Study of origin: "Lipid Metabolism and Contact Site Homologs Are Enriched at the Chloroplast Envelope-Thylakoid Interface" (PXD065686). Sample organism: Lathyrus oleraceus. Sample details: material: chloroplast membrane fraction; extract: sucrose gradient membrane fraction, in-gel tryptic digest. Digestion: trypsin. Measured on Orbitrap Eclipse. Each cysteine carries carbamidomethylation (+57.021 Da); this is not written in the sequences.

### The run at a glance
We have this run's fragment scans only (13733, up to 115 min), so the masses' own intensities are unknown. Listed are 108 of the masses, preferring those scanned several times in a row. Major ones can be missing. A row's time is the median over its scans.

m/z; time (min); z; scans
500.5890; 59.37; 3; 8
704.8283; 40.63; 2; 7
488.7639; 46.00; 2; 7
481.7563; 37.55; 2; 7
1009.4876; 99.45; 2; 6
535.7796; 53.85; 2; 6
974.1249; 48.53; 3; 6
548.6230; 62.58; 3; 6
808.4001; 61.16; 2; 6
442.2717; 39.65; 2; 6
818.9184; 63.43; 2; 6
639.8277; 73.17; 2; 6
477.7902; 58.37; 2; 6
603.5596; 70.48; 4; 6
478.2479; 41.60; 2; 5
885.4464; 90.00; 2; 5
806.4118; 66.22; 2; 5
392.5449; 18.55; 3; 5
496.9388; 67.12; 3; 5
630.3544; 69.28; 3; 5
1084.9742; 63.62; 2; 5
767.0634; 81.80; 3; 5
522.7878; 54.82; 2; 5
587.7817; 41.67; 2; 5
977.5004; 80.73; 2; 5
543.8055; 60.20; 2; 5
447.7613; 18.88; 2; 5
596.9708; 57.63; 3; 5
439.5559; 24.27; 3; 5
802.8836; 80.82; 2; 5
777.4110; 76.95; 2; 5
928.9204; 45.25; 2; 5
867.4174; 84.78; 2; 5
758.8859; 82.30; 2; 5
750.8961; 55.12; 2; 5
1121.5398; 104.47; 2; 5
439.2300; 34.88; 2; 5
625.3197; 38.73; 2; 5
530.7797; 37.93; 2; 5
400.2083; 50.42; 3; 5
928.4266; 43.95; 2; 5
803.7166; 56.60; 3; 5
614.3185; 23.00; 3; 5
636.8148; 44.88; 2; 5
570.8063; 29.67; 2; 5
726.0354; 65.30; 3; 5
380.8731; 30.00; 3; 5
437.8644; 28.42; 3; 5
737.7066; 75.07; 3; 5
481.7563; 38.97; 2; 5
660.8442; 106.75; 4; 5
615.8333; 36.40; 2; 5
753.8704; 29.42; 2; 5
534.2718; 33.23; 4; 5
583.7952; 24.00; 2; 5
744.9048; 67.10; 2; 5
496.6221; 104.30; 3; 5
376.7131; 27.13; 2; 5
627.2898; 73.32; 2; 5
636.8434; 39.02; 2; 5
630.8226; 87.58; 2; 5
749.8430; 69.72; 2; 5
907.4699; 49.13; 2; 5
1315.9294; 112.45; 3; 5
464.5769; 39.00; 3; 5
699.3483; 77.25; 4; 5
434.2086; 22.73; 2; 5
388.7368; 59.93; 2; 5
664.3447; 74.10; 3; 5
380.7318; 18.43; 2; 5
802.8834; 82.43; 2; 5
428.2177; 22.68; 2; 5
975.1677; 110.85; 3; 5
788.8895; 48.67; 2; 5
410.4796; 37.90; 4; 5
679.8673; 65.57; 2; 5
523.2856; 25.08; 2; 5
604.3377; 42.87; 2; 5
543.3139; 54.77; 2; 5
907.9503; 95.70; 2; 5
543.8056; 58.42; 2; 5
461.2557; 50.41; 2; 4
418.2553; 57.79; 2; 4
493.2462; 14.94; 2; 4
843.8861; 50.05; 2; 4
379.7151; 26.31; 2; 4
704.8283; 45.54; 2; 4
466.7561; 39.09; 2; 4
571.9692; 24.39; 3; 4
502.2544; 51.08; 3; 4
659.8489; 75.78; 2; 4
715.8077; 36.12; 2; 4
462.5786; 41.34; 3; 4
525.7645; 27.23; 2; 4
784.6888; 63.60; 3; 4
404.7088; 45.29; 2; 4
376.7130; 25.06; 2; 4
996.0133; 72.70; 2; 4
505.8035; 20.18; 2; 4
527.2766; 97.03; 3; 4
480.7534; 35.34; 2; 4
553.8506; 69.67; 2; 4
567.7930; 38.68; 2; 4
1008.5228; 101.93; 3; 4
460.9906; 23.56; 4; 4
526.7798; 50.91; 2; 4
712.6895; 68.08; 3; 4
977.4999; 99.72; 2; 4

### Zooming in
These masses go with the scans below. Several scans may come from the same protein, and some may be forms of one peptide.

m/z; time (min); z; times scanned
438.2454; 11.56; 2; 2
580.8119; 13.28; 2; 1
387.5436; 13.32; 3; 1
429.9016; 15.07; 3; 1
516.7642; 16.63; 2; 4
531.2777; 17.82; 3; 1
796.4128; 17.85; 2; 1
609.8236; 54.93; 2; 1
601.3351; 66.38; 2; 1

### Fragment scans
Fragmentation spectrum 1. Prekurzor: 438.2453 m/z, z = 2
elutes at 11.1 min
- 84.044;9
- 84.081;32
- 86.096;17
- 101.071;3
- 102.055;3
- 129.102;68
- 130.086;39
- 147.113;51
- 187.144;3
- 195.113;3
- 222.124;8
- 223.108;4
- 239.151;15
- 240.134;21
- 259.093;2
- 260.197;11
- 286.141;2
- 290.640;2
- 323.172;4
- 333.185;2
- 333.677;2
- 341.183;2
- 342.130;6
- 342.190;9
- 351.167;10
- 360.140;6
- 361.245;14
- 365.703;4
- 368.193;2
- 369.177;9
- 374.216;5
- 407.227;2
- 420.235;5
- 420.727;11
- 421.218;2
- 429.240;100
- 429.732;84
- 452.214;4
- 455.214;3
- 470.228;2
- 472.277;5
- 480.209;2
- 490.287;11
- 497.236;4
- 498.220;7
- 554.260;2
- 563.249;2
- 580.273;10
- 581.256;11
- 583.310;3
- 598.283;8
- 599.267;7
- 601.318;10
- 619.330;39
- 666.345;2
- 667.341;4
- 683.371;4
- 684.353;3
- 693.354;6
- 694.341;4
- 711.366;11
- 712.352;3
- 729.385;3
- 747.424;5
Fragment assignments: y1+ +K = 147.113 | y2+ +I = 260.197 | y3+ +T = 361.245 | y4+ +E = 490.287 | y5+ +E = 619.330 | y6+ +K = 747.424 | y6++ = 374.216 | b6+ = 729.385 | y1-H2O+ = 129.102 | y1-NH3+ = 130.086 | y4-H2O+ = 472.277 | y5-H2O+ = 601.318 | y6-NH3++ = 365.703 | b2-H2O+ = 239.151 | b2-NH3+ = 240.134 | b3-H2O+ = 368.193 | b3-NH3+ = 369.177 | b4-H2O+ = 497.236 | b4-NH3+ = 498.220 | b5-H2O+ = 598.283 | b5-NH3+ = 599.267 | b6-H2O+ = 711.366 | b6-NH3+ = 712.352 | a1+ = 101.071 | precursor-H2O++ = 429.240 | precursor-NH3++ = 429.732 | int. EE = 259.093 | int. EET-H2O = 342.130 | int. EET = 360.140 | imm E-H2O = 84.044 | imm K-NH3 = 84.081 | imm L/I = 86.096 | imm E = 102.055
Interpretation: QKEETIK, 99%
From: ATP synthase subunit b', chloroplastic (KIW84_020201, A0A9D5B718)

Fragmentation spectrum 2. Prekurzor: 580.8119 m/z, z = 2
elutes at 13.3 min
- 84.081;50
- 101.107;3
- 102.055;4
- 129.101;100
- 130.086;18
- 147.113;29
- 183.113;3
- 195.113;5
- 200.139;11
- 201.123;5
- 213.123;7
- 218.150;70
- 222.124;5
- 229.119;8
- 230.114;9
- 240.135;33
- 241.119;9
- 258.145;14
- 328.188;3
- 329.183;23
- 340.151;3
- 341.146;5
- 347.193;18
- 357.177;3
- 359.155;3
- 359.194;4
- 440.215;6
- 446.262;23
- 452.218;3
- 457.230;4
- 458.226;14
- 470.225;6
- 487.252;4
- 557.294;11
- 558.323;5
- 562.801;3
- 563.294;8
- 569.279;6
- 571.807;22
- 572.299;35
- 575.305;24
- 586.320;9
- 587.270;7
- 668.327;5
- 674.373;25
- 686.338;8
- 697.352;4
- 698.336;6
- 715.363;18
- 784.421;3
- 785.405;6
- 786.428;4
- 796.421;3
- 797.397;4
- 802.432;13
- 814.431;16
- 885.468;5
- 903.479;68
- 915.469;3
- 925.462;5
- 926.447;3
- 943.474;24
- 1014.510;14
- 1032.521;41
Fragment assignments: y1+ +K = 147.113 | y2+ +A = 218.150 | y3+ +E = 347.193 | y4+ +V = 446.262 | y5+ +E = 575.305 | y6+ +V = 674.373 | y7+ +Q = 802.432 | y8+ +T = 903.479 | y9+ +E = 1032.521 | b2+ +KE = 258.145 | b3+ +T = 359.194 | b4+ +Q = 487.252 | b5+ +V = 586.320 | b6+ +E = 715.363 | b7+ +V = 814.431 | b8+ +E = 943.474 | b9+ +A = 1014.510 | y1-H2O+ = 129.101 | y1-NH3+ = 130.086 | y2-H2O+ = 200.139 | y2-NH3+ = 201.123 | y3-H2O+ = 329.183 | y5-H2O+ = 557.294 | y7-H2O+ = 784.421 | y7-NH3+ = 785.405 | y8-H2O+ = 885.468 | b2-H2O+ = 240.135 | b2-NH3+ = 241.119 | b4-NH3+ = 470.225 | b6-H2O+ = 697.352 | b6-NH3+ = 698.336 | b7-H2O+ = 796.421 | b7-NH3+ = 797.397 | b8-H2O+ = 925.462 | b8-NH3+ = 926.447 | a1+ = 101.107 | a5+ = 558.323 | precursor-H2O++ = 571.807 | precursor-NH3++ = 572.299 | int. VE = 229.119 | int. TQ = 230.114 | int. VEV = 328.188 | int. ETQ-H2O = 341.146 | int. QVE = 357.177 | int. ETQ = 359.155 | int. VEVE = 457.230 | int. ETQV = 458.226 | imm K-NH3 = 84.081 | imm E = 102.055
Interpretation: KETQVEVEAK, 99%
From: ATP synthase subunit b', chloroplastic (KIW84_020201, A0A9D5B718)

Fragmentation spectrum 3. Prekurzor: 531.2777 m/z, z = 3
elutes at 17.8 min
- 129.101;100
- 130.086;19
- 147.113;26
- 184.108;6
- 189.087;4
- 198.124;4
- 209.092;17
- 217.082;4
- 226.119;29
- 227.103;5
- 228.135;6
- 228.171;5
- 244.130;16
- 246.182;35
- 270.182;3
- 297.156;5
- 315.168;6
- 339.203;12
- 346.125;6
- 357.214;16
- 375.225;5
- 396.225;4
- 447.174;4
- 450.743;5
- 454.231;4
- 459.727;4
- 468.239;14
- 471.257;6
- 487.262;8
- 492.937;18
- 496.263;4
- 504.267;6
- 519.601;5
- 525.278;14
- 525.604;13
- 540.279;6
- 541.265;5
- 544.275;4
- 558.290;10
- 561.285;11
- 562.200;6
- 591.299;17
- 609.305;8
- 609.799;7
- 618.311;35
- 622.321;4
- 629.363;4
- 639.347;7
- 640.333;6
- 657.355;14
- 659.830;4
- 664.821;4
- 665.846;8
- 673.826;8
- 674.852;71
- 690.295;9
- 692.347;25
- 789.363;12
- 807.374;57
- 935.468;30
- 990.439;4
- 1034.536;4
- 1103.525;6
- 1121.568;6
Fragment assignments: y1+ +K = 147.113 | y2+ +V = 246.182 | y3+ +E = 375.225 | y4+ +E = 504.267 | y5+ +S = 591.299 | y6+ +T = 692.347 | y7+ +D = 807.374 | y8+ +K = 935.468 | y8++ = 468.239 | y9+ +V = 1034.536 | y10+ +S = 1121.568 | y10++ = 561.285 | y11++ +N = 618.311 | y12++ +L = 674.852 | y13+++ +K = 492.937 | b2+ +DK = 244.130 | b3+ +L = 357.214 | b4+ +N = 471.257 | b5+ +S = 558.290 | b6+ +V = 657.355 | b8++ +KD = 450.743 | b11++ +TSE = 609.305 | b12++ +E = 673.826 | y1-H2O+ = 129.101 | y1-NH3+ = 130.086 | y2-H2O+ = 228.171 | y7-H2O+ = 789.363 | y8-NH3++ = 459.727 | y11-NH3++ = 609.799 | y12-H2O++ = 665.846 | b2-H2O+ = 226.119 | b2-NH3+ = 227.103 | b3-H2O+ = 339.203 | b4-NH3+ = 454.231 | b5-H2O+ = 540.279 | b5-NH3+ = 541.265 | b6-H2O+ = 639.347 | b6-NH3+ = 640.333 | b12-H2O++ = 664.821 | a6+ = 629.363 | precursor-H2O+++ = 525.278 | precursor-NH3+++ = 525.604 | int. TS = 189.087 | int. DT = 217.082 | int. LN = 228.135 | int. LNS-H2O = 297.156 | int. LNS = 315.168 | int. SEE = 346.125 | int. TSEE = 447.174
Interpretation: DKLNSVKDTSEEVK, 99%
From: ATP synthase subunit b', chloroplastic (KIW84_020201, A0A9D5B718)

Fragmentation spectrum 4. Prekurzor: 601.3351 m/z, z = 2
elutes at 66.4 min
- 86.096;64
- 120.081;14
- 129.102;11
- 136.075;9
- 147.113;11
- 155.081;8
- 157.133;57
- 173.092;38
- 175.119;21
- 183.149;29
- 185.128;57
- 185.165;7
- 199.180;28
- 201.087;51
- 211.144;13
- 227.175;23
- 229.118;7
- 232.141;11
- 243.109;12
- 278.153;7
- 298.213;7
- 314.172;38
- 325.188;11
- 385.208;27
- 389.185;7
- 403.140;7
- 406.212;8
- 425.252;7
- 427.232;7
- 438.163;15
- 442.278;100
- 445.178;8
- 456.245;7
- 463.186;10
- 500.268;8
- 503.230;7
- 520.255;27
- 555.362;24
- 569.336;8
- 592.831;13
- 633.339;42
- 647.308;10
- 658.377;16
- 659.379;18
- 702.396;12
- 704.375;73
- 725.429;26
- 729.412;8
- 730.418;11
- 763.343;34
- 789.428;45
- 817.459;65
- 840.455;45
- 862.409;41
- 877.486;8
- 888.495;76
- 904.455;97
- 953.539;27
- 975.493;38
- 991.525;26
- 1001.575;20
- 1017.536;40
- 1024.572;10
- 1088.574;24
Fragment assignments: y1+ +K = 147.113 | y2+ +M = 278.153 | y3+ +Q = 406.212 | y4+ +N = 520.255 | y5+ +L = 633.339 | y6+ +A = 704.375 | y7+ +L = 817.459 | y8+ +A = 888.495 | y9+ +I = 1001.575 | b2+ +AE = 201.087 | b3+ +I = 314.172 | b4+ +A = 385.208 | y1-H2O+ = 129.102 | y3-NH3+ = 389.185 | y4-NH3+ = 503.230 | a2+ = 173.092 | int. IAL = 298.213 | int. ALNQ = 427.232 | imm L/I = 86.096
Interpretation: AEIALALNQMK, 99%
From: ATP synthase subunit b', chloroplastic (KIW84_020201, A0A9D5B718)

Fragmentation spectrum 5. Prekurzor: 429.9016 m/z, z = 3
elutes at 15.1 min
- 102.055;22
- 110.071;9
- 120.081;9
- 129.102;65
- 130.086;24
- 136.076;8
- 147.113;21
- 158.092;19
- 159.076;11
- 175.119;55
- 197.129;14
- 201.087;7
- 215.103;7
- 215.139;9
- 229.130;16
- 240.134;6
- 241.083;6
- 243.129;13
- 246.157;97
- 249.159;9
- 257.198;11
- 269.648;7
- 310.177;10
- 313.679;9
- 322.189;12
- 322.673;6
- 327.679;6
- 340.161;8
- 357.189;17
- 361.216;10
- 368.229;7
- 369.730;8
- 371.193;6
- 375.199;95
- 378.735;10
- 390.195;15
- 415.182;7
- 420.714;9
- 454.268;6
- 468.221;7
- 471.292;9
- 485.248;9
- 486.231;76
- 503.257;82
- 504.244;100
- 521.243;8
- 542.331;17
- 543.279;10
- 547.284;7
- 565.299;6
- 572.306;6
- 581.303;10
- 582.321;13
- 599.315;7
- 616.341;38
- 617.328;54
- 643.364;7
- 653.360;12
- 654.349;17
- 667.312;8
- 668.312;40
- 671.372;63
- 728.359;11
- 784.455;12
Fragment assignments: y1+ +R = 175.119 | y2+ +A = 246.157 | y3+ +E = 375.199 | y4+ +Q(deam) = 504.244 | y5+ +L = 617.328 | b2+ +KK = 257.198 | b2++ = 129.102 | b4+ +VD = 471.292 | b5+ +A = 542.331 | b6+ +E = 671.372 | b7+ +L = 784.455 | y1-NH3+ = 158.092 | y2-NH3+ = 229.130 | y3-H2O+ = 357.189 | y4-H2O+ = 486.231 | y5-H2O+ = 599.315 | y6-H2O+ = 728.359 | b4-NH3+ = 454.268 | b6-H2O+ = 653.360 | b6-NH3+ = 654.349 | b6-NH3++ = 327.679 | int. AE = 201.087 | int. VD = 215.103 | int. VDAE = 415.182 | imm E = 102.055
Interpretation: KKVDAELQ(deam)EAR, 95%
From: ATP synthase subunit b', chloroplastic (KIW84_020201, A0A9D5B718)

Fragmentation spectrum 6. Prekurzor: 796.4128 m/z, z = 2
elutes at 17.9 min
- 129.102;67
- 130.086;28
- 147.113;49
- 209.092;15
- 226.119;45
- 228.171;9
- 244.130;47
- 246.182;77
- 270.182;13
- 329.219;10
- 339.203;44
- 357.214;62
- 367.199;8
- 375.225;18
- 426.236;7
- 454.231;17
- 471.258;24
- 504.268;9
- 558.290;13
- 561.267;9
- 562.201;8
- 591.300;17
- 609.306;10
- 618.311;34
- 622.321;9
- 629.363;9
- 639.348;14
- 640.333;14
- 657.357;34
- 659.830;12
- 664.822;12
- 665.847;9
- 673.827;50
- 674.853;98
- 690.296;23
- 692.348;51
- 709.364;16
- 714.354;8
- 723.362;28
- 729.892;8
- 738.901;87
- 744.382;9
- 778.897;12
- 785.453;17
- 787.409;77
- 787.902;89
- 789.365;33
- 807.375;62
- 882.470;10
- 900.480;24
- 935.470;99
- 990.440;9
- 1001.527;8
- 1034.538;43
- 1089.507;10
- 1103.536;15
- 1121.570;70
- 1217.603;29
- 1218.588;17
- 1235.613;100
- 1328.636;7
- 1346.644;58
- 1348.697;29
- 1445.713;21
Same neutral mass as scan 3, in a different charge state and at about the same time. The peaks in common include scan 3's y5+, y6+, y7+, y8+, y9+, y10+, y11++ and y12++.
Fragment assignments: y1+ +K = 147.113 | y2+ +V = 246.182 | y3+ +E = 375.225 | y4+ +E = 504.268 | y5+ +S = 591.300 | y6+ +T = 692.348 | y7+ +D = 807.375 | y8+ +K = 935.470 | y9+ +V = 1034.538 | y10+ +S = 1121.570 | y11+ +N = 1235.613 | y11++ = 618.311 | y12+ +L = 1348.697 | y12++ = 674.853 | y13++ +K = 738.901 | b2+ +DK = 244.130 | b3+ +L = 357.214 | b4+ +N = 471.258 | b5+ +S = 558.290 | b6+ +V = 657.357 | b7+ +K = 785.453 | b8+ +D = 900.480 | b9+ +T = 1001.527 | b11+ +SE = 1217.603 | b11++ = 609.306 | b12+ +E = 1346.644 | b12++ = 673.827 | b13+ +V = 1445.713 | b13++ = 723.362 | y1-H2O+ = 129.102 | y1-NH3+ = 130.086 | y2-H2O+ = 228.171 | y7-H2O+ = 789.365 | y11-NH3+ = 1218.588 | y12-H2O++ = 665.847 | y13-H2O++ = 729.892 | b2-H2O+ = 226.119 | b3-H2O+ = 339.203 | b4-NH3+ = 454.231 | b6-H2O+ = 639.348 | b6-NH3+ = 640.333 | b8-H2O+ = 882.470 | b12-H2O+ = 1328.636 | b12-H2O++ = 664.822 | b13-H2O++ = 714.354 | a3+ = 329.219 | a6+ = 629.363 | precursor-H2O++ = 787.409 | precursor-NH3++ = 787.902
Interpretation: DKLNSVKDTSEEVK, 99%
From: ATP synthase subunit b', chloroplastic (KIW84_020201, A0A9D5B718)

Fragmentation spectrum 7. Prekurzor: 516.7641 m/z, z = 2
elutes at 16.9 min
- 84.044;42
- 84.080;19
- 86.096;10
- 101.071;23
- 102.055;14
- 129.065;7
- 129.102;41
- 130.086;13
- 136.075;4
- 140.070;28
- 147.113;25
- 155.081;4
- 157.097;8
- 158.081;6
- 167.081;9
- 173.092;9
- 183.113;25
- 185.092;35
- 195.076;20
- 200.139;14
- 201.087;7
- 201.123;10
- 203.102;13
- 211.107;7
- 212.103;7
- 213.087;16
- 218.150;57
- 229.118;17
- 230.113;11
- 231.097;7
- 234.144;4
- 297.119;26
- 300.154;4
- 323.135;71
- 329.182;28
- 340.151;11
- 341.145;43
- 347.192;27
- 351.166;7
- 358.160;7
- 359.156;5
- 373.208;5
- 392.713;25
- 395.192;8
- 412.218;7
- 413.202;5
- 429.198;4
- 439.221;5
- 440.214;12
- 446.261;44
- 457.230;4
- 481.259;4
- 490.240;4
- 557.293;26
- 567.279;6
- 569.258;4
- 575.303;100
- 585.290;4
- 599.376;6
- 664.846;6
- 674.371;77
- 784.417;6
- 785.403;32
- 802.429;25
Relative to scan 2, this peptide measures about 128.10 Da lighter. Shared peaks include that scan's y1+, y2+, y3+, y4+, y5+, y6+ and y7+. Shifted by that mass: scan 2's b3+ to 231.097 (b2+ here), b4+ to 359.156 (b3+ here).
Fragment assignments: y1+ +K = 147.113 | y2+ +A = 218.150 | y3+ +E = 347.192 | y4+ +V = 446.261 | y5+ +E = 575.303 | y6+ +V = 674.371 | y7+ +Q = 802.429 | b2+ +ET = 231.097 | b3+ +Q = 359.156 | y1-H2O+ = 129.102 | y1-NH3+ = 130.086 | y2-H2O+ = 200.139 | y2-NH3+ = 201.123 | y3-H2O+ = 329.182 | y5-H2O+ = 557.293 | y7-H2O+ = 784.417 | y7-NH3+ = 785.403 | y7-H2O++ = 392.713 | b2-H2O+ = 213.087 | b3-H2O+ = 341.145 | b4-H2O+ = 440.214 | b5-H2O+ = 569.258 | a1+ = 102.055 | a2+ = 203.102 | int. EA-CO = 173.092 | int. EA = 201.087 | int. VE-H2O = 211.107 | int. TQ-H2O = 212.103 | int. VE = 229.118 | int. TQ = 230.113 | int. VEA = 300.154 | int. EVE-H2O = 340.151 | int. EVE = 358.160 | int. EVEA = 429.198 | int. VEVE = 457.230 | imm E-H2O = 84.044 | imm K-NH3 = 84.080 | imm Q = 101.071
Interpretation: ETQVEVEAK, 99%
From: ATP synthase subunit b', chloroplastic (KIW84_020201, A0A9D5B718)

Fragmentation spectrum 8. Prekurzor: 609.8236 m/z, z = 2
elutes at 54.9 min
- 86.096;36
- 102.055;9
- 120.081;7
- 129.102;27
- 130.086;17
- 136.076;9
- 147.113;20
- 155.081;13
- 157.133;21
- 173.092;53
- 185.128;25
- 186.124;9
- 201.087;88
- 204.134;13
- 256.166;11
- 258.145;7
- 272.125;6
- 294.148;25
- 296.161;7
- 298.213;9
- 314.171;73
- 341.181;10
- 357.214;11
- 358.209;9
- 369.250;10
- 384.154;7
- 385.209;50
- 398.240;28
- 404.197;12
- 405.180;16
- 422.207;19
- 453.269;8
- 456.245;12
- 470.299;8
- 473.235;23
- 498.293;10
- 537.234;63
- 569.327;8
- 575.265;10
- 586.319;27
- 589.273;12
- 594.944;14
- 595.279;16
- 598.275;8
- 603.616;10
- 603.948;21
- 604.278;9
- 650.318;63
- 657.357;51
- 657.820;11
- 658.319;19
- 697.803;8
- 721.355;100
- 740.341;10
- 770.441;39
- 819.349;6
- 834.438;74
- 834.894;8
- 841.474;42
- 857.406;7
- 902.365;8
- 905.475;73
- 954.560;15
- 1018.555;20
Compared with scan 4, this peptide measures about 16.98 Da heavier. Shared peaks include scan 4's b2+, b3+, b4+ and y1+. Shifted by that mass: scan 4's y4+ to 537.234, y5+ to 650.318, y6+ to 721.355, y7+ to 834.438, y8+ to 905.475.
Fragment assignments: y1+ +K = 147.113 | y2+ +M(ox) = 294.148 | y3+ +Q = 422.207 | y4+ +N(deam) = 537.234 | y5+ +L = 650.318 | y6+ +A = 721.355 | y7+ +L = 834.438 | y8+ +A = 905.475 | y9+ +I = 1018.555 | b2+ +AE = 201.087 | b3+ +I = 314.171 | b4+ +A = 385.209 | b5+ +L = 498.293 | b6+ +A = 569.327 | y1-H2O+ = 129.102 | y1-NH3+ = 130.086 | y3-CH4SO+ = 358.209 | y3-H2O+ = 404.197 | y3-NH3+ = 405.180 | y4-CH4SO+ = 473.235 | y5-CH4SO+ = 586.319 | y6-CH4SO+ = 657.357 | y7-CH4SO+ = 770.441 | y8-CH4SO+ = 841.474 | y9-CH4SO+ = 954.560 | b3-H2O+ = 296.161 | a2+ = 173.092 | a4+ = 357.214 | a5+ = 470.299 | int. IA-CO = 157.133 | int. IA = 185.128 | int. ALA = 256.166 | int. IAL = 298.213 | int. IALA = 369.250 | imm L/I = 86.096 | imm E = 102.055
Interpretation: AEIALALN(deam)QM(ox)K, 99%
From: ATP synthase subunit b', chloroplastic (KIW84_020201, A0A9D5B718)

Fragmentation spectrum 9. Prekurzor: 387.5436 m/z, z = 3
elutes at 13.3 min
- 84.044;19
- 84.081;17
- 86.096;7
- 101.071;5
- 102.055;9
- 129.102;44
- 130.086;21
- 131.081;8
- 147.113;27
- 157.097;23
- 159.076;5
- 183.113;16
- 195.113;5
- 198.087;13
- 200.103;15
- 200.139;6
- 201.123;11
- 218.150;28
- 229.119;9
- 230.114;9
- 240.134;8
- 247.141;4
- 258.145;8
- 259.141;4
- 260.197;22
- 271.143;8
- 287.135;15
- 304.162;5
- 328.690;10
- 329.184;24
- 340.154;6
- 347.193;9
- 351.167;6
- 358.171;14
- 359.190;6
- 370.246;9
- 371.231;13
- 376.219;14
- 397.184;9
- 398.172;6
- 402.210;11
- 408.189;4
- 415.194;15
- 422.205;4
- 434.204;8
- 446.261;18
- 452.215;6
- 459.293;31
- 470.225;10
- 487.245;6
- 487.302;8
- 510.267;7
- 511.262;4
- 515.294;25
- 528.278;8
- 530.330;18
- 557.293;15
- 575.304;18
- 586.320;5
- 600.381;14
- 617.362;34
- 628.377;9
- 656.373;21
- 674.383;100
Same neutral mass as scan 2, in a different charge state and at about the same time. Recurring here: that scan's b2+, b3+, b5+, y1+, y2+, y3+, y4+ and y5+.
Fragment assignments: y1+ +K = 147.113 | y2+ +A = 218.150 | y3+ +E = 347.193 | y4+ +V = 446.261 | y5+ +E = 575.304 | b2+ +KE = 258.145 | b3+ +T = 359.190 | b5+ +QV = 586.320 | y1-H2O+ = 129.102 | y1-NH3+ = 130.086 | y2-H2O+ = 200.139 | y2-NH3+ = 201.123 | y3-H2O+ = 329.184 | y5-H2O+ = 557.293 | b2-H2O+ = 240.134 | b4-NH3+ = 470.225 | imm E-H2O = 84.044 | imm K-NH3 = 84.081 | imm Q = 101.071 | imm E = 102.055
Interpretation: KETQVEVEAK, 99%
From: ATP synthase subunit b', chloroplastic (KIW84_020201, A0A9D5B718)
Probably mixed in: VGSAAQLK [z=2] - b2+ = 157.097 | y2+ = 260.197 | y4+ = 459.293 | y5+ = 530.330 | y6+ = 617.362 | y7+ = 674.383

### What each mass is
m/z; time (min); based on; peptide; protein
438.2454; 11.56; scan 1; QKEETIK; ATP synthase subunit b', chloroplastic (A0A9D5B718)
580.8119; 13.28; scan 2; KETQVEVEAK; ATP synthase subunit b', chloroplastic (A0A9D5B718)
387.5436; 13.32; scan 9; KETQVEVEAK; ATP synthase subunit b', chloroplastic (A0A9D5B718)
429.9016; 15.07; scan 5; KKVDAELQ(deam)EAR; ATP synthase subunit b', chloroplastic (A0A9D5B718)
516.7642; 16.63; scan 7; ETQVEVEAK; ATP synthase subunit b', chloroplastic (A0A9D5B718)
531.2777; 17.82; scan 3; DKLNSVKDTSEEVK; ATP synthase subunit b', chloroplastic (A0A9D5B718)
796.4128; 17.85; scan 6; DKLNSVKDTSEEVK; ATP synthase subunit b', chloroplastic (A0A9D5B718)
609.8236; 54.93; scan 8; AEIALALN(deam)QM(ox)K; ATP synthase subunit b', chloroplastic (A0A9D5B718)
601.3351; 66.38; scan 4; AEIALALNQMK; ATP synthase subunit b', chloroplastic (A0A9D5B718)

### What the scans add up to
- Scans 1, 2, 3, 4, 5, 6, 7, 8 and 9: 6 peptides of ATP synthase subunit b', chloroplastic (KIW84_020201, A0A9D5B718). These scans cover residues 171-184, 199-219, 225-235 and 241-247 of its 268 residues.